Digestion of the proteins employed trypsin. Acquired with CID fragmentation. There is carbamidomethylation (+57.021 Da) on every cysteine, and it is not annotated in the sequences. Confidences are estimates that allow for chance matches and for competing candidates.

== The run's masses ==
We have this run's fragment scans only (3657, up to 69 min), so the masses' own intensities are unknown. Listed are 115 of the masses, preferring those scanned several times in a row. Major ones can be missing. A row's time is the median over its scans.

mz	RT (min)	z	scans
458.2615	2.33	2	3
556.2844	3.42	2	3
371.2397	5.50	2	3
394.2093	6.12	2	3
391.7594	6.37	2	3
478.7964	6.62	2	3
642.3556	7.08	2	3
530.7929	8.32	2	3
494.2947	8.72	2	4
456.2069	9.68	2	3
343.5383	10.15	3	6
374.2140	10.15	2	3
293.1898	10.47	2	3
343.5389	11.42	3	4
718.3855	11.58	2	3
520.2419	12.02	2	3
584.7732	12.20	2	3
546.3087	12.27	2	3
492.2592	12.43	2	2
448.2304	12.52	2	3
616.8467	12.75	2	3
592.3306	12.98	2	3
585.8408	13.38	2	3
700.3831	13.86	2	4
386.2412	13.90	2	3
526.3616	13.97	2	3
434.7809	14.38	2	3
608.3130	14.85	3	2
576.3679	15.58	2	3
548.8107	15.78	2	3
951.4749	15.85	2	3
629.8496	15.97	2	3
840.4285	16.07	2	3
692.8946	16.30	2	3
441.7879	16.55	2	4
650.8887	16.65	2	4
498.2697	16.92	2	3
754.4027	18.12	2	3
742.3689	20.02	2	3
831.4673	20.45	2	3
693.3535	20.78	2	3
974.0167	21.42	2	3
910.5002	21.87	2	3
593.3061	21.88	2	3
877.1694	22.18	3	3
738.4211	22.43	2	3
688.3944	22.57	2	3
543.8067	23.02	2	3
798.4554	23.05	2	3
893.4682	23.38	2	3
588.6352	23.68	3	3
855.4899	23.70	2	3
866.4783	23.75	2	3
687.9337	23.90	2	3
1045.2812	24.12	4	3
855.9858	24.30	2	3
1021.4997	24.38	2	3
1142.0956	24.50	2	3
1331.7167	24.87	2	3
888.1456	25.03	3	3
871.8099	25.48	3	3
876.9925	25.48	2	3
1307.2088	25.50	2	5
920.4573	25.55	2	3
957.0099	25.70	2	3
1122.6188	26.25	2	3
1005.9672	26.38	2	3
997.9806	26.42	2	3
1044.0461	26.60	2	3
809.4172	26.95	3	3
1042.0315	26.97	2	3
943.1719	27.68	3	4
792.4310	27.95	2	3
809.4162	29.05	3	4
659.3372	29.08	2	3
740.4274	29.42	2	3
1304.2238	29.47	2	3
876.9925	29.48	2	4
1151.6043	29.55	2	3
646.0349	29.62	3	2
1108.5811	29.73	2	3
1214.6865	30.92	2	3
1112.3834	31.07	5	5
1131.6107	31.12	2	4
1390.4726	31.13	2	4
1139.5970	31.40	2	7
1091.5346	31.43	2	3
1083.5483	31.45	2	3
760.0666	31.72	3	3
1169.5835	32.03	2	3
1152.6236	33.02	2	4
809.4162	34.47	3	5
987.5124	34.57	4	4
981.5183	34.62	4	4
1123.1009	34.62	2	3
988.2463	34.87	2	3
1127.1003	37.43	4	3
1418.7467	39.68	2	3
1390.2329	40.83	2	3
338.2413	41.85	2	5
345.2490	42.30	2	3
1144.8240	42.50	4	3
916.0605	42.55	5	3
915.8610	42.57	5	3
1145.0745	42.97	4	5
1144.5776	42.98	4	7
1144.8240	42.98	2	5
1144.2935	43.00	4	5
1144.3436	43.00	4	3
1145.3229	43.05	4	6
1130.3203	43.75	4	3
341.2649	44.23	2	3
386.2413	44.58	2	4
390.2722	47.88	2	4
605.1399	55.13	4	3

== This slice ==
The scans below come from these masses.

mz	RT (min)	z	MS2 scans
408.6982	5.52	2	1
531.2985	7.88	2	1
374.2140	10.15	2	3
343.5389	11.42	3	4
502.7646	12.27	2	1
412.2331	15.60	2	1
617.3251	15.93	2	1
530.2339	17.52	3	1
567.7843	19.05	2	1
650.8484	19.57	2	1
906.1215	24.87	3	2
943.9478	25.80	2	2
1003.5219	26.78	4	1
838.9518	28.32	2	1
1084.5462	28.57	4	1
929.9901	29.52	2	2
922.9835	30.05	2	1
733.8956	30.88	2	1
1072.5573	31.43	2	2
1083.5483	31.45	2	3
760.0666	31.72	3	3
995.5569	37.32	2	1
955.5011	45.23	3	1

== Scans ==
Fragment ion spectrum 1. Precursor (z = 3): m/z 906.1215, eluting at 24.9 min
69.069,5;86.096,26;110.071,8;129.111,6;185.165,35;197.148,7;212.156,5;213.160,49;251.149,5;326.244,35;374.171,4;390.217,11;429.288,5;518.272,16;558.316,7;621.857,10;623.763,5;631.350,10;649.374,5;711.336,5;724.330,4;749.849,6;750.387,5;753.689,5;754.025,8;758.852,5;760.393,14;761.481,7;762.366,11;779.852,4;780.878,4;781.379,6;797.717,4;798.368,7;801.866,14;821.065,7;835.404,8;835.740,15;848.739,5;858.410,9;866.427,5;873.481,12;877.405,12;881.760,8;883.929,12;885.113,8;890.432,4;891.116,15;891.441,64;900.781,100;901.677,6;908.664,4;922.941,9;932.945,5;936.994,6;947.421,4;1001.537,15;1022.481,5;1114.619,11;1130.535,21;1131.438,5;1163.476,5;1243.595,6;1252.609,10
Putative peptide: MARFVLHNCDWGALATLSAQEGLR
Certainty: 0.60
Assigned peaks: 760.393 (y7) | 873.481 (y8) | 779.852 (b13^2) | 1022.481 (b18^2) | 922.941 (y17-NH3^2) | 86.096 (immonium L/I) | 110.071 (immonium H)

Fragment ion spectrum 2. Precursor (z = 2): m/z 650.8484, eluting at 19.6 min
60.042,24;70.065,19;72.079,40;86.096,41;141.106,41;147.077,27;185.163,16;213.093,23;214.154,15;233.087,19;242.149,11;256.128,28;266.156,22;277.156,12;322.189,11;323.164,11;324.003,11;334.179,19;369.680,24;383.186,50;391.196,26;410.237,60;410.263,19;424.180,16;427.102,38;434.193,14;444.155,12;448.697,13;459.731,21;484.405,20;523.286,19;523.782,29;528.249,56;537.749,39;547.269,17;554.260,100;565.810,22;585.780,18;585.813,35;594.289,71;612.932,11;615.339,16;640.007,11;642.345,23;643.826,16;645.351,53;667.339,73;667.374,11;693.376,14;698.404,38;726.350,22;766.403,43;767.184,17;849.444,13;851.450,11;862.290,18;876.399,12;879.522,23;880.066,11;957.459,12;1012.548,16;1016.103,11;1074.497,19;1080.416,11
Putative peptide: APSPVLSTPEFR
Certainty: 0.90
Assigned peaks: 322.189 (y2) | 849.444 (y7) | 523.286 (y9^2) | 256.128 (b3) | 70.065 (immonium P) | 72.079 (immonium V) | 86.096 (immonium L/I)

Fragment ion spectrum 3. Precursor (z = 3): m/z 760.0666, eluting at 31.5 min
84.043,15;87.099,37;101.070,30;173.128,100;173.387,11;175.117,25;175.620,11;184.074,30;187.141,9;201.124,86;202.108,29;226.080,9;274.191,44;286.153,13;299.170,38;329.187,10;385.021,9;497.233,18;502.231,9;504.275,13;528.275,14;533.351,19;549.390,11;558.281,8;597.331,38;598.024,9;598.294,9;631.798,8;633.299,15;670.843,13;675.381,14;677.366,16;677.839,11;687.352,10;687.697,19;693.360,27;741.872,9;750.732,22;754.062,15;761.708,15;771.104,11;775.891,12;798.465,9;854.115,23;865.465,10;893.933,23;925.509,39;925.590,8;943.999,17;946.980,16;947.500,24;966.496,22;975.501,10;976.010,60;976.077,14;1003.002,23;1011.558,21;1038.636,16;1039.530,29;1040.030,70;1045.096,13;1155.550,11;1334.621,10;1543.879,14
Putative peptide: TVQGYLIQILADQSLPPEVR + a potassium ion in place of a proton (+37.956 Da) (site open)
Certainty: 0.40
Assigned peaks: 175.117 (y1) | 274.191 (y2) | 597.331 (y5) | 299.170 (y5^2) | 925.509 (y8) | 865.465 (y15^2) | 946.980 (y16^2) | 975.501 (y17^2) | 1039.530 (y18^2) | 693.360 (y18^3) | 201.124 (b2) | 329.187 (b3) | 966.496 (y17-H2O^2) | 173.128 (a2) | 754.062 (precursor-H2O^3) | 84.043 (immonium E-H2O) | 101.070 (immonium Q) | 1040.030 (y18^2 iso1)

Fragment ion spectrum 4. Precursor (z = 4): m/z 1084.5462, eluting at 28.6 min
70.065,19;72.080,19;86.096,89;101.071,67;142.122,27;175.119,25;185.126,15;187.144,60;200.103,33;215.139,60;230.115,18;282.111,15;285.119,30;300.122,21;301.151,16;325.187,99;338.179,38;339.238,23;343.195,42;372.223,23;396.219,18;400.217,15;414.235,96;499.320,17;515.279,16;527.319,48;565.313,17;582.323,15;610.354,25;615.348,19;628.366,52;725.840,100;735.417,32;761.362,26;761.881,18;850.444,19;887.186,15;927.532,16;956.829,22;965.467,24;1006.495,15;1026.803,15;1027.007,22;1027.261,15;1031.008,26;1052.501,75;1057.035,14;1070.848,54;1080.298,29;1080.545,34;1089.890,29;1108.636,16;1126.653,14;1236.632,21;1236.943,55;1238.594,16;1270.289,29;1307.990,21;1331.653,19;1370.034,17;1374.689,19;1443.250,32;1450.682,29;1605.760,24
Putative peptide: LTQALTGQLSIPIKFEYSN[+0.9840]GHVGNLMAPDSVSDDGLNIYR
Certainty: 0.70
Other possibilities: LTQALTGQLSIPIKFEYSNGHVGN[+0.9840]LMAPDSVSDDGLNIYR (0.15)
Assigned peaks, assuming the first: 175.119 (y1) | 338.179 (y2) | 565.313 (y4) | 735.417 (y6) | 850.444 (y7) | 965.467 (y8) | 1052.501 (y9) | 1238.594 (y11) | 1450.682 (y13) | 725.840 (y13^2) | 761.362 (y14^2) | 1270.289 (y35^3) | 1307.990 (y36^3) | 1331.653 (y37^3) | 1031.008 (y38^4) | 215.139 (b2) | 343.195 (b3) | 414.235 (b4) | 527.319 (b5) | 628.366 (b6) | 1126.653 (b11) | 1443.250 (b27^2) | 325.187 (b3-H2O) | 396.219 (b4-H2O) | 610.354 (b6-H2O) | 1108.636 (b11-H2O) | 187.144 (a2) | 499.320 (a5) | 1080.298 (precursor-NH3^4) | 200.103 (int(QA)) | 230.115 (int(TQ)) | 301.151 (int(TQA)) | 339.238 (int(PIK)) | 400.217 (int(LTGQ)) | 615.348 (int(PIKFE)) | 70.065 (immonium P) | 72.080 (immonium V) | 86.096 (immonium L/I) | 101.071 (immonium Q) | 1080.545 (precursor-NH3^4 iso1)

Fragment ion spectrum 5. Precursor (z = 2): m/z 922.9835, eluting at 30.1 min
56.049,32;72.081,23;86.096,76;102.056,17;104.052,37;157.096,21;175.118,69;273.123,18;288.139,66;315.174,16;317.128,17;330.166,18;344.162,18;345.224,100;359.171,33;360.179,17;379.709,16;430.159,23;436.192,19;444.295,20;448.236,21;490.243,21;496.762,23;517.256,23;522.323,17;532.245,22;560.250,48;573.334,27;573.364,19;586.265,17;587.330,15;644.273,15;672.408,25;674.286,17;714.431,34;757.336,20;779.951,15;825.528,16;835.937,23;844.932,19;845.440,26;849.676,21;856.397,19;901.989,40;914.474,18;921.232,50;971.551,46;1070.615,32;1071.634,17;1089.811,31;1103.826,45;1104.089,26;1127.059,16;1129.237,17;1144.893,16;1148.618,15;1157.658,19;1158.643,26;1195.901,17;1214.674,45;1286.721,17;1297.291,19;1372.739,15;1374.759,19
Putative peptide: [+43.0058]-LMANSAGSVADLVEVGIR
Certainty: 0.85
Assigned peaks: 175.118 (y1) | 345.224 (y3) | 444.295 (y4) | 573.334 (y5) | 672.408 (y6) | 971.551 (y9) | 1070.615 (y10) | 1157.658 (y11) | 1214.674 (y12) | 1372.739 (y14) | 844.932 (y17^2) | 157.096 (b1) | 288.139 (b2) | 359.171 (b3) | 560.250 (b5) | 835.937 (y17-H2O^2) | 757.336 (b8-H2O) | 856.397 (b9-H2O) | 914.474 (precursor-NH3^2) | 317.128 (int(MAN)) | 72.081 (immonium V) | 86.096 (immonium L/I) | 102.056 (immonium E) | 104.052 (immonium M) | 845.440 (y17^2 iso1)

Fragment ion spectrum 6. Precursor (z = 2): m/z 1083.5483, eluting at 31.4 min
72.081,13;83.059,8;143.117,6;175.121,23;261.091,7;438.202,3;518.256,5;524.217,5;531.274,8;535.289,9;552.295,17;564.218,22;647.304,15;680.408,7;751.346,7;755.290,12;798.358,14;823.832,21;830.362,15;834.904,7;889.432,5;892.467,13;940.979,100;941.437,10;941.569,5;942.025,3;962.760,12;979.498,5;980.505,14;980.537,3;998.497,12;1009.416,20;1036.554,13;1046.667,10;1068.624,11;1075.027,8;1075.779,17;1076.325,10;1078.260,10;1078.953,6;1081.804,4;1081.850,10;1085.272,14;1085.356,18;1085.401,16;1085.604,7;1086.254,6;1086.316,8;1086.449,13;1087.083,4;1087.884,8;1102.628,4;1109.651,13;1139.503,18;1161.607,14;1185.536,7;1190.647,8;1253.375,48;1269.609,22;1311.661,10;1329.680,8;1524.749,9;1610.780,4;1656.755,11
Putative peptide: unknown

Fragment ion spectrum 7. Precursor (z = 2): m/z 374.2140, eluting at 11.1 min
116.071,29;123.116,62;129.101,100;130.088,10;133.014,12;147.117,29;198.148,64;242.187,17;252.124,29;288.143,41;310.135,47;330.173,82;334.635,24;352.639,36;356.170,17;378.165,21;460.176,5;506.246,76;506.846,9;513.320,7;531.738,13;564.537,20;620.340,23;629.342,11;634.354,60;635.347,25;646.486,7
Putative peptide: KLGMGNK
Certainty: 0.60
Assigned peaks: 506.246 (y5) | 242.187 (b2) | 129.101 (y1-H2O) | 130.088 (y1-NH3)

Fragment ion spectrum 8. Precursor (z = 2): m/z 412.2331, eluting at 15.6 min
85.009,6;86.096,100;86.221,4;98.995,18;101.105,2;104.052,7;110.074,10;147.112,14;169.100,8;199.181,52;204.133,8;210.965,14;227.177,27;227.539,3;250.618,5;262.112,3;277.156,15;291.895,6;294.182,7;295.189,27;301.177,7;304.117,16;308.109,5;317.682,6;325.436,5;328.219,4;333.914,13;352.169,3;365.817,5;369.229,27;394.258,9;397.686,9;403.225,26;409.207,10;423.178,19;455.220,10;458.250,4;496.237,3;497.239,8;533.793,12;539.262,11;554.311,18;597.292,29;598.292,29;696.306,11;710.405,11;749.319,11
Putative peptide: LLTSDFK
Certainty: 0.98
Assigned peaks: 147.112 (y1) | 294.182 (y2) | 409.207 (y3) | 496.237 (y4) | 597.292 (y5) | 227.177 (b2) | 328.219 (b3) | 277.156 (y2-NH3) | 199.181 (a2) | 403.225 (precursor-H2O^2) | 86.096 (immonium L/I)

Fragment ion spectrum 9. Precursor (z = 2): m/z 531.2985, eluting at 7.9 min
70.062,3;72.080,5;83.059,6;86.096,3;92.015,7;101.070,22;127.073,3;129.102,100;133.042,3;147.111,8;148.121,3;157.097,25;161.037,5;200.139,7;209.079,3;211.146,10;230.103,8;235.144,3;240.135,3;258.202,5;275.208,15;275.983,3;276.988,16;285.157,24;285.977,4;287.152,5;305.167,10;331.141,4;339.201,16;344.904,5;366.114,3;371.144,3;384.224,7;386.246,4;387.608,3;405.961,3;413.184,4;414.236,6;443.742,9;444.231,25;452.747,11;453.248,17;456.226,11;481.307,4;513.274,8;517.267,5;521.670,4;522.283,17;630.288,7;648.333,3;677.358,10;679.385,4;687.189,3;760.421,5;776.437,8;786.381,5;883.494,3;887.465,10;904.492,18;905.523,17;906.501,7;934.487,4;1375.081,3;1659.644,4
Putative peptide: no peptide assigned

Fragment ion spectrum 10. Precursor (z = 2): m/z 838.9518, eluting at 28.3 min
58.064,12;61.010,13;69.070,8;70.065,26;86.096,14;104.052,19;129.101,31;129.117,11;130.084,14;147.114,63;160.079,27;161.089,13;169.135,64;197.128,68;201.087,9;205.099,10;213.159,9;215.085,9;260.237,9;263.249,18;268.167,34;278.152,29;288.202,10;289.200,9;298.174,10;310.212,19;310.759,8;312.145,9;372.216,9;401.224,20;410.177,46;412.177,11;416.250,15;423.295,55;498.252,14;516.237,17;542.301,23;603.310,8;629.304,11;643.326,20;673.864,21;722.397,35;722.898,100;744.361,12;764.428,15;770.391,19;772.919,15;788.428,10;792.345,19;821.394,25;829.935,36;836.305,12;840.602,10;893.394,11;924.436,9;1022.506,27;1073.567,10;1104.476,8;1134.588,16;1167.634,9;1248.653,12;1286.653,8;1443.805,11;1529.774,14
Putative peptide: no reliable match

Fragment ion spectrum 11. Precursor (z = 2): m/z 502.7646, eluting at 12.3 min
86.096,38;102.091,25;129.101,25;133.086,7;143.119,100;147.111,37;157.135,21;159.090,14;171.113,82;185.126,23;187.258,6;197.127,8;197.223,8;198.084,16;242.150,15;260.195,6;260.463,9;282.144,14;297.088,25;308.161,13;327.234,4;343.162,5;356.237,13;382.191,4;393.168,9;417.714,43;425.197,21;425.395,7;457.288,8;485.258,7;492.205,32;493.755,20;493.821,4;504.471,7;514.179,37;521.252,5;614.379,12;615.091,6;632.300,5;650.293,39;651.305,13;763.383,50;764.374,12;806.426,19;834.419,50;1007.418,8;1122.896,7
Putative peptide: GLALESTDAK
Certainty: 0.98
Assigned peaks: 147.111 (y1) | 521.252 (y5) | 650.293 (y6) | 763.383 (y7) | 382.191 (y7^2) | 834.419 (y8) | 417.714 (y8^2) | 171.113 (b2) | 242.150 (b3) | 129.101 (y1-H2O) | 143.119 (a2) | 493.755 (precursor-H2O^2) | 86.096 (immonium L/I)

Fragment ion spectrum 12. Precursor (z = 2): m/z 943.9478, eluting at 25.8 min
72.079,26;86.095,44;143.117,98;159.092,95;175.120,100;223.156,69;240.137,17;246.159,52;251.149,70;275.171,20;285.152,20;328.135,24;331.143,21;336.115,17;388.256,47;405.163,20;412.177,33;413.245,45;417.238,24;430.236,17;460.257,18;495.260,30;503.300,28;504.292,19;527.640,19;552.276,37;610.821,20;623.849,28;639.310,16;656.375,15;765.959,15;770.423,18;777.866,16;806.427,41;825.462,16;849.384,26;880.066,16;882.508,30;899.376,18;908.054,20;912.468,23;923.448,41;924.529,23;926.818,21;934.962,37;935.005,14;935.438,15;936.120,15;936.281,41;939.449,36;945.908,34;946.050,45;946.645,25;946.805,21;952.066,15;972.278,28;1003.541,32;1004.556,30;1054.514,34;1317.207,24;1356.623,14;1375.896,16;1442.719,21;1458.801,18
Putative peptide: unassigned

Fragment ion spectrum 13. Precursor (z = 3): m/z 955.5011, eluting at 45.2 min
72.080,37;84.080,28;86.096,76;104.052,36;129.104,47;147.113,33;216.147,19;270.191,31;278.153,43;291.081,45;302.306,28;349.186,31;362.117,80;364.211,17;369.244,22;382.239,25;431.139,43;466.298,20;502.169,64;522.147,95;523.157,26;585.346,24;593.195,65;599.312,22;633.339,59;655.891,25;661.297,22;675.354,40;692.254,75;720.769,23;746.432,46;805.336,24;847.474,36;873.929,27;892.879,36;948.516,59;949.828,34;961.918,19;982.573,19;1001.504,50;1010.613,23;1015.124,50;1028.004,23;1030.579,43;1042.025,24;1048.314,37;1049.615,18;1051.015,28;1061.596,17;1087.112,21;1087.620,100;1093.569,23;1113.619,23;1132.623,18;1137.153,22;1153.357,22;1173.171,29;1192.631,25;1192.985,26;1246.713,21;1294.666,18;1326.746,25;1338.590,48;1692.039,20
Putative peptide: not identified

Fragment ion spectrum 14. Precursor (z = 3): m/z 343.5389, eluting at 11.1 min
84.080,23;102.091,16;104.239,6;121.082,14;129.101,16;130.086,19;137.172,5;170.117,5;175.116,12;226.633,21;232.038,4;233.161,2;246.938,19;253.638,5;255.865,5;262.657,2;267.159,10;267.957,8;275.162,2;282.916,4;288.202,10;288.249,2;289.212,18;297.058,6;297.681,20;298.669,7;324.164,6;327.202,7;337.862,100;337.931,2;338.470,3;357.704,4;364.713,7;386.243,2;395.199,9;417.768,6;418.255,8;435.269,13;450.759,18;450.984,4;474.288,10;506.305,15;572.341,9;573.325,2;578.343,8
Putative peptide: KSVHAAFIR
Certainty: 0.99
Assigned peaks: 175.116 (y1) | 288.202 (y2) | 435.269 (y3) | 506.305 (y4) | 357.704 (y6^2) | 450.759 (y8^2) | 226.633 (b4^2) | 253.638 (b5-NH3^2) | 337.862 (precursor-NH3^3) | 324.164 (int(SVH)) | 395.199 (int(SVHA)) | 84.080 (immonium K-NH3)

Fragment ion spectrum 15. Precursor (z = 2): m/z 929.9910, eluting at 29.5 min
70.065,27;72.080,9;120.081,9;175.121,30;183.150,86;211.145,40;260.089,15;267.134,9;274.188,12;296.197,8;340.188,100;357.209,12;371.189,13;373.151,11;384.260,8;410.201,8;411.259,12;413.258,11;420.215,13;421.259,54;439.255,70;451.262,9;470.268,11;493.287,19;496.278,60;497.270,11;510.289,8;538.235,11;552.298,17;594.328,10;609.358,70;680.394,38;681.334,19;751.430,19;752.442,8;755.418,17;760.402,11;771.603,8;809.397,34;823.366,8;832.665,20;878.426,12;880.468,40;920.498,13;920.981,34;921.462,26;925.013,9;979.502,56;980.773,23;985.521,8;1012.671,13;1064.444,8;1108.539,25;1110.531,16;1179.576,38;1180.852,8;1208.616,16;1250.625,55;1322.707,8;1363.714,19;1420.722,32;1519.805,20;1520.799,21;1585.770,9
Putative peptide: PIEVGIAAEGLQEMFVR
Certainty: 0.99
Assigned peaks: 175.121 (y1) | 274.188 (y2) | 421.259 (y3) | 552.298 (y4) | 681.334 (y5) | 809.397 (y6) | 979.502 (y8) | 1108.539 (y9) | 1179.576 (y10) | 1250.625 (y11) | 1363.714 (y12) | 1420.722 (y13) | 1519.805 (y14) | 760.402 (y14^2) | 211.145 (b2) | 340.188 (b3) | 439.255 (b4) | 496.278 (b5) | 609.358 (b6) | 680.394 (b7) | 751.430 (b8) | 880.468 (b9) | 1585.770 (b15) | 183.150 (a2) | 411.259 (a4) | 920.981 (precursor-H2O^2) | 921.462 (precursor-NH3^2) | 70.065 (immonium P) | 72.080 (immonium V) | 120.081 (immonium F) | 1520.799 (y14 iso1)

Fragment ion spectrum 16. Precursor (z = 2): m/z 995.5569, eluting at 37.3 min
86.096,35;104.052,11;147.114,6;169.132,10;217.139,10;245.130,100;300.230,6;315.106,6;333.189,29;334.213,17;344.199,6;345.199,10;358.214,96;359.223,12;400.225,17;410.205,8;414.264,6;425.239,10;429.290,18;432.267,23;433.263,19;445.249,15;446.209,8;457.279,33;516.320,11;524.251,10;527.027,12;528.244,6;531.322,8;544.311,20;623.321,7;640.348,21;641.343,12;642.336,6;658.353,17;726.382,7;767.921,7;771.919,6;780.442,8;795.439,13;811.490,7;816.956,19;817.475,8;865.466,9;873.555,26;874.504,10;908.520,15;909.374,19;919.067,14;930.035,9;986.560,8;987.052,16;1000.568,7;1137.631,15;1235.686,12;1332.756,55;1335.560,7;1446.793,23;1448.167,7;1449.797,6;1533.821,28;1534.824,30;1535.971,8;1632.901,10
Putative peptide: MLIVSNPVDILTYVVWK
Certainty: 0.99
Assigned peaks: 147.114 (y1) | 333.189 (y2) | 432.267 (y3) | 531.322 (y4) | 795.439 (y6) | 908.520 (y7) | 1235.686 (y10) | 1332.756 (y11) | 1446.793 (y12) | 1533.821 (y13) | 1632.901 (y14) | 816.956 (y14^2) | 930.035 (y16^2) | 245.130 (b2) | 358.214 (b3) | 457.279 (b4) | 544.311 (b5) | 658.353 (b6) | 640.348 (b6-H2O) | 641.343 (b6-NH3) | 217.139 (a2) | 429.290 (a4) | 516.320 (a5) | 986.560 (precursor-H2O^2) | 987.052 (precursor-NH3^2) | 425.239 (int(PVDI)) | 86.096 (immonium L/I) | 104.052 (immonium M) | 1534.824 (y13 iso1)

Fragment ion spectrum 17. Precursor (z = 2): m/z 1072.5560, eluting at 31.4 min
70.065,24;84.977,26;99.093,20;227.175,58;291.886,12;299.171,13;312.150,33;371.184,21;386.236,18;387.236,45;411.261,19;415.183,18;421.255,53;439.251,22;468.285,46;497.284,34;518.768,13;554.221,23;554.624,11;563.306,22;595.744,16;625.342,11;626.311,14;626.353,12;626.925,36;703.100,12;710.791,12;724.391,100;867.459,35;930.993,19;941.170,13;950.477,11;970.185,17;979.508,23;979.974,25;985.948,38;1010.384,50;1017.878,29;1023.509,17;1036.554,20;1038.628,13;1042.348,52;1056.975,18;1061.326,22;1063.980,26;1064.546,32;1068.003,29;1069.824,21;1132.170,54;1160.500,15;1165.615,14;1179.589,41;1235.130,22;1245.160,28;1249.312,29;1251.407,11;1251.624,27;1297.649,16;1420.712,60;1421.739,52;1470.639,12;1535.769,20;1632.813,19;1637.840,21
Compared with scan 15, this peptide measures about 285.13 Da heavier. The peaks in common include scan 15's y3, y8 and y10. Moved by the same mass: scan 15's b4 to 724.391 (b7 here), b9 to 1165.615 (b12 here).
Putative peptide: VADPIEVGIAAEGLQEMFVR
Certainty: 0.90
Assigned peaks: 421.255 (y3) | 979.508 (y8) | 1179.589 (y10) | 724.391 (b7) | 1165.615 (b12) | 70.065 (immonium P)

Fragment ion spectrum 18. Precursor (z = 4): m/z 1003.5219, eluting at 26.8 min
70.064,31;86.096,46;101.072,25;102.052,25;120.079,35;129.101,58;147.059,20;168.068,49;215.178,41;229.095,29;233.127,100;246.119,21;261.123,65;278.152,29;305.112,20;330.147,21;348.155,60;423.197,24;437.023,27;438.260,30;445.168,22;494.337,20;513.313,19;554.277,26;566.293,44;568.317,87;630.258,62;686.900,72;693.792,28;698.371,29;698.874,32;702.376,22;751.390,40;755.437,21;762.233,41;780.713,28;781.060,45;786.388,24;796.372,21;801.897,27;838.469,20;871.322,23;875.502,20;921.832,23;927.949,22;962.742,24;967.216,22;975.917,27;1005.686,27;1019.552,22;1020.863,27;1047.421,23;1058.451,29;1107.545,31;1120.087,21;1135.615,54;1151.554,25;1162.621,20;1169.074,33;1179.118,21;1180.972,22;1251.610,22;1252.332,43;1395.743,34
Putative peptide: YPSYGLNYYQQKPVALINNQFLPYPYYAKPAAVR with an M+1 precursor
Certainty: 0.30
Other possibilities: YPSYGLNYYQQKPVALINN[+0.9840]QFLPYPYYAKPAAVR (0.10); YPSYGLNYYQQKPVALIN[+0.9840]NQFLPYPYYAKPAAVR (0.10)
Assigned peaks, assuming the first: 513.313 (y5) | 875.502 (y8) | 438.260 (y8^2) | 1135.615 (y10) | 568.317 (y10^2) | 1395.743 (y12) | 698.371 (y12^2) | 261.123 (b2) | 348.155 (b3) | 801.897 (b13^2) | 1251.610 (b21^2) | 330.147 (b3-H2O) | 1169.074 (b20-H2O^2) | 233.127 (a2) | 70.064 (immonium P) | 86.096 (immonium L/I) | 101.072 (immonium Q) | 120.079 (immonium F) | 698.874 (y12^2 iso1)

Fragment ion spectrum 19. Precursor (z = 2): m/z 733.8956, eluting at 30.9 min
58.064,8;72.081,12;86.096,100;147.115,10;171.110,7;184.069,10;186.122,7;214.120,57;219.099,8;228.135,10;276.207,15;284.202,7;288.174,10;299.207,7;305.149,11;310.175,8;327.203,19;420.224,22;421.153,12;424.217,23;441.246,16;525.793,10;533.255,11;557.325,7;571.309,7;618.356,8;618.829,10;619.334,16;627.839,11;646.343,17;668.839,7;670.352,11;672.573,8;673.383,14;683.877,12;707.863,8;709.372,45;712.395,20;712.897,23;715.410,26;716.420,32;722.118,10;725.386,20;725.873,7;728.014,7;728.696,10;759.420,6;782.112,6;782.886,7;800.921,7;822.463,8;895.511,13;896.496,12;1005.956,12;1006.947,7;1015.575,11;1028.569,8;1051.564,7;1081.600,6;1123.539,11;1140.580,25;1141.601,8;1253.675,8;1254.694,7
Putative peptide: [+43.0058]-GILNMFQMTIKK
Certainty: 0.85
Assigned peaks: 147.115 (y1) | 895.511 (y7) | 1140.580 (y9) | 1253.675 (y10) | 683.877 (y11^2) | 214.120 (b2) | 327.203 (b3) | 441.246 (b4) | 618.829 (y10-NH3^2) | 424.217 (b4-NH3) | 186.122 (a2) | 299.207 (a3) | 725.386 (precursor-NH3^2) | 86.096 (immonium L/I)

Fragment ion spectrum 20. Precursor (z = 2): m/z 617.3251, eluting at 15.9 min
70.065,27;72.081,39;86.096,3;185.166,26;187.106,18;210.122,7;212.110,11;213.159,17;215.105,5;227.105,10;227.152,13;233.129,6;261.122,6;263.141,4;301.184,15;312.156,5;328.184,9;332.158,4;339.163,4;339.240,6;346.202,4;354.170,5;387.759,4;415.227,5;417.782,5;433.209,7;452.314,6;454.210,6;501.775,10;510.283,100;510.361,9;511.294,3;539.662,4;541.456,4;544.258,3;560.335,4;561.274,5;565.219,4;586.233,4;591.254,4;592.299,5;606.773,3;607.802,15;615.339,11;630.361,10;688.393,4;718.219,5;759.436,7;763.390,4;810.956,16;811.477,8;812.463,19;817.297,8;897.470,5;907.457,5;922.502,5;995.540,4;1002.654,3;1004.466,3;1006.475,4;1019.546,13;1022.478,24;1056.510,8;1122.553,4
Putative peptide: DVPYAQTLQAK
Certainty: 0.95
Assigned peaks: 560.335 (y5) | 688.393 (y6) | 759.436 (y7) | 922.502 (y8) | 1019.546 (y9) | 510.283 (y9^2) | 215.105 (b2) | 312.156 (b3) | 501.775 (y9-NH3^2) | 187.106 (a2) | 332.158 (int(PYA)) | 70.065 (immonium P) | 72.081 (immonium V) | 86.096 (immonium L/I)
Probably mixed in: LVDEYSLNPGK [z=2] - 213.159 (b2) | 328.184 (b3) | 415.227 (y4) | 907.457 (y8) | 1022.478 (y9)

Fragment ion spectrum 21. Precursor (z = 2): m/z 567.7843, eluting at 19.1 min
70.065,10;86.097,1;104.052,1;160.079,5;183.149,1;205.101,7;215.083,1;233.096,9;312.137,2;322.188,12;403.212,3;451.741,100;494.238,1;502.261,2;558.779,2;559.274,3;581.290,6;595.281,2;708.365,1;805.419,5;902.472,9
Putative peptide: MTPPLTGDFR
Certainty: 0.99
Assigned peaks: 322.188 (y2) | 494.238 (y4) | 595.281 (y5) | 708.365 (y6) | 805.419 (y7) | 403.212 (y7^2) | 902.472 (y8) | 451.741 (y8^2) | 502.261 (y9^2) | 233.096 (b2) | 215.083 (b2-H2O) | 312.137 (b3-H2O) | 205.101 (a2) | 558.779 (precursor-H2O^2) | 559.274 (precursor-NH3^2) | 581.290 (int(PPLTGD)) | 70.065 (immonium P) | 86.097 (immonium L/I) | 104.052 (immonium M)

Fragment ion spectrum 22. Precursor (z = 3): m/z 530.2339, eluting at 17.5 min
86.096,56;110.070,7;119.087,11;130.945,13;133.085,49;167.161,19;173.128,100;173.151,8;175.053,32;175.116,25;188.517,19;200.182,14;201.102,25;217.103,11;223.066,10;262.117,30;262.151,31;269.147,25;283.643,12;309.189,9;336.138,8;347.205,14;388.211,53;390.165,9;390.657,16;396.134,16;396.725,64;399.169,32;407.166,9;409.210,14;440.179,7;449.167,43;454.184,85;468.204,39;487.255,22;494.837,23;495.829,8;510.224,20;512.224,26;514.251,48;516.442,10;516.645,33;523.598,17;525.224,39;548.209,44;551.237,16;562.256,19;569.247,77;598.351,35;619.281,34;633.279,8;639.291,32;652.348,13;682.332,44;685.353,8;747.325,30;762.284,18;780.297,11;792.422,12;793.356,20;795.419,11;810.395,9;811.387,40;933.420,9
Putative peptide: [+43.0058]-MHHIGCQLCFSR
Certainty: 0.90
Assigned peaks: 175.116 (y1) | 262.151 (y2) | 569.247 (y4) | 682.332 (y5) | 810.395 (y6) | 639.291 (y10^2) | 175.053 (b1) | 449.167 (b3) | 562.256 (b4) | 619.281 (b5) | 390.165 (b6^2) | 454.184 (b7^2) | 551.237 (y4-H2O) | 793.356 (y6-NH3) | 86.096 (immonium L/I) | 110.070 (immonium H)

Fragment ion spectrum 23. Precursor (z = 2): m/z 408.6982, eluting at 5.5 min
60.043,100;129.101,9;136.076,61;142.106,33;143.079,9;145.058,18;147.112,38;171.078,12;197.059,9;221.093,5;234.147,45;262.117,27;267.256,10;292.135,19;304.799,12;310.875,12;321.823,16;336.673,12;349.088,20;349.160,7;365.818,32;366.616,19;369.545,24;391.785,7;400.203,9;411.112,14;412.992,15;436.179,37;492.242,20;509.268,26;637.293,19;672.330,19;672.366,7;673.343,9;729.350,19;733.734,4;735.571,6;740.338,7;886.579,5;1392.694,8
Putative peptide: SGYQFSK
Certainty: 0.99
Assigned peaks: 147.112 (y1) | 234.147 (y2) | 509.268 (y4) | 672.330 (y5) | 336.673 (y5^2) | 729.350 (y6) | 145.058 (b2) | 436.179 (b4) | 129.101 (y1-H2O) | 492.242 (y4-NH3) | 60.043 (a1) | 136.076 (immonium Y)

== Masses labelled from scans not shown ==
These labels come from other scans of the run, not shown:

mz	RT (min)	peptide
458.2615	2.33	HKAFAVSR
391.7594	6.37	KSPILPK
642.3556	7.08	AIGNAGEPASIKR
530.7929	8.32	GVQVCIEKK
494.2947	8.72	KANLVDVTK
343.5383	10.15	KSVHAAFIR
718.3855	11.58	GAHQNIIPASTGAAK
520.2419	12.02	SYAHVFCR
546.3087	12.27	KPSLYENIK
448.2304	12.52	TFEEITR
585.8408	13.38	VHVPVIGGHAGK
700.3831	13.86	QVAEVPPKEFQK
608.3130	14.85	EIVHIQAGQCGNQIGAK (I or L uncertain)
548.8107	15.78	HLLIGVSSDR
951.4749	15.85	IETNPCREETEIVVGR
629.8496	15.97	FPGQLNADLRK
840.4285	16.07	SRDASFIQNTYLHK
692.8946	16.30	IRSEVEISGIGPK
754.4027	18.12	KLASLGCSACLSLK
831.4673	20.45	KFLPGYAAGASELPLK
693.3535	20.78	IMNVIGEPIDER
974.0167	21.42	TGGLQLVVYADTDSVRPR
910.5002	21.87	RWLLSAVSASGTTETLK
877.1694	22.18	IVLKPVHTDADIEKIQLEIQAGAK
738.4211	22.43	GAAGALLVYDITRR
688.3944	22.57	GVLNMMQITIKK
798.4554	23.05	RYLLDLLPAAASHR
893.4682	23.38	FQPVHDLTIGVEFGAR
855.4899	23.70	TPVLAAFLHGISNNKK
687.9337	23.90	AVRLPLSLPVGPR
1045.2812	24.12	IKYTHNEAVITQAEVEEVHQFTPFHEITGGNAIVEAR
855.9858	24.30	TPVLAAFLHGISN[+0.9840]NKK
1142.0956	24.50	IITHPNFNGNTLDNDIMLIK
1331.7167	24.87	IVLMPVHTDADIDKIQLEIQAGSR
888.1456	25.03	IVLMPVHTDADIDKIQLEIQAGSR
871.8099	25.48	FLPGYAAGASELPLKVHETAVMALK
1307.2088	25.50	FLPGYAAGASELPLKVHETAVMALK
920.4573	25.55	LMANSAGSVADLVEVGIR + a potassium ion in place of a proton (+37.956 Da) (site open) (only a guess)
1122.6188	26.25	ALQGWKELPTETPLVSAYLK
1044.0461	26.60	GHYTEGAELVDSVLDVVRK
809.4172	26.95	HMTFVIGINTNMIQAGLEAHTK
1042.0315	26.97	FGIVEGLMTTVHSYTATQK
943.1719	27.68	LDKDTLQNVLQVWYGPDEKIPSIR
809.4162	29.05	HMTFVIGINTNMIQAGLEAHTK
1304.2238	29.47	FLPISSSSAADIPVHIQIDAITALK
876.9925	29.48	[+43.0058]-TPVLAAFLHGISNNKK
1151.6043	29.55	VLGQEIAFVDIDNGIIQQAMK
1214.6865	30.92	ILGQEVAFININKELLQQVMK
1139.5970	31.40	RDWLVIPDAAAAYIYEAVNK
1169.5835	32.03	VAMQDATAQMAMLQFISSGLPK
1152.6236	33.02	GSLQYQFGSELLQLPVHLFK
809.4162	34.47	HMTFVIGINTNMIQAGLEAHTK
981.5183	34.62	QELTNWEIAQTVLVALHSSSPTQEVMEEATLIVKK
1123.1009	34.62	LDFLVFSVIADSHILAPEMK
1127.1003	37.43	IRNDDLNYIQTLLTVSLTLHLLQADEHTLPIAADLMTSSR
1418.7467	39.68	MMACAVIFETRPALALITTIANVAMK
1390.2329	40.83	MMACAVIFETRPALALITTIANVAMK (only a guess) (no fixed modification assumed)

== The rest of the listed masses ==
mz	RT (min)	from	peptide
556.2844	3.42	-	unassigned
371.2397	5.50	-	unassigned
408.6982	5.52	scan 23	SGYQFSK
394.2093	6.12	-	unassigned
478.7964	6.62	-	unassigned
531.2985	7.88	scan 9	unassigned
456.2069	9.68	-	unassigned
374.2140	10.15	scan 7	KLGMGNK (uncertain)
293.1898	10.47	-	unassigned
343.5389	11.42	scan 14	KSVHAAFIR
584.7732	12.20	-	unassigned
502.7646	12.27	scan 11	GLALESTDAK
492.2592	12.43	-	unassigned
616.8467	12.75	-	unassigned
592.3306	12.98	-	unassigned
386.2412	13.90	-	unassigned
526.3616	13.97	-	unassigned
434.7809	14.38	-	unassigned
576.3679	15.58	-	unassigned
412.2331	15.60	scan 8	LLTSDFK
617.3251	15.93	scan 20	DVPYAQTLQAK
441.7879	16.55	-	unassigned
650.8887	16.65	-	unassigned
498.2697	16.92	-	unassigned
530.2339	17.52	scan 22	[+43.0058]-MHHIGCQLCFSR
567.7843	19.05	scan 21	MTPPLTGDFR
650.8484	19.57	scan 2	APSPVLSTPEFR
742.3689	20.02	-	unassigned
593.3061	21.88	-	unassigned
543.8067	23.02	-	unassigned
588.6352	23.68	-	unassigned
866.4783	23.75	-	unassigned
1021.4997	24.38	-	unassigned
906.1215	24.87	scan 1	MARFVLHNCDWGALATLSAQEGLR (uncertain)
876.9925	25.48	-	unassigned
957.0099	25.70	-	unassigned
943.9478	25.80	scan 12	unassigned
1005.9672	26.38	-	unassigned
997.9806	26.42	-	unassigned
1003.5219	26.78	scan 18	YPSYGLNYYQQKPVALINNQFLPYPYYAKPAAVR with an M+1 precursor (only a guess)
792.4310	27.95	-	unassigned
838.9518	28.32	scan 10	unassigned
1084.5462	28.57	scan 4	LTQALTGQLSIPIKFEYSN[+0.9840]GHVGNLMAPDSVSDDGLNIYR (site uncertain)
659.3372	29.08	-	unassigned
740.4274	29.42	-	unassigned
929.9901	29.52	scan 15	PIEVGIAAEGLQEMFVR
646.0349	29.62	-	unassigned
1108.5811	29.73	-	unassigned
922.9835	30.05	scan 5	[+43.0058]-LMANSAGSVADLVEVGIR
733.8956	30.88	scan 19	[+43.0058]-GILNMFQMTIKK
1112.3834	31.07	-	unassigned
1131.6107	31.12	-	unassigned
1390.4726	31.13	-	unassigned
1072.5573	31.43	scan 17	VADPIEVGIAAEGLQEMFVR
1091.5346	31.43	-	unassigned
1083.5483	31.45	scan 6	unassigned
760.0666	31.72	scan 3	TVQGYLIQILADQSLPPEVR + a potassium ion in place of a proton (+37.956 Da) (site open) (only a guess)
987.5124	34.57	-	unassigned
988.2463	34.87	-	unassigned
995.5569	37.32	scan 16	MLIVSNPVDILTYVVWK
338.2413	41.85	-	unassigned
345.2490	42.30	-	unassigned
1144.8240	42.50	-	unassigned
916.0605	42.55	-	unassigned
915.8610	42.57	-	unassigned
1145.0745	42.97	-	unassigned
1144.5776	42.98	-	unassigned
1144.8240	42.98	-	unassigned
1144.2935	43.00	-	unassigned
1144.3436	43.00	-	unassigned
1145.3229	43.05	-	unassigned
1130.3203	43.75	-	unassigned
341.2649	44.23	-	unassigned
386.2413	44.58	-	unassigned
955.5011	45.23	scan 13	unassigned
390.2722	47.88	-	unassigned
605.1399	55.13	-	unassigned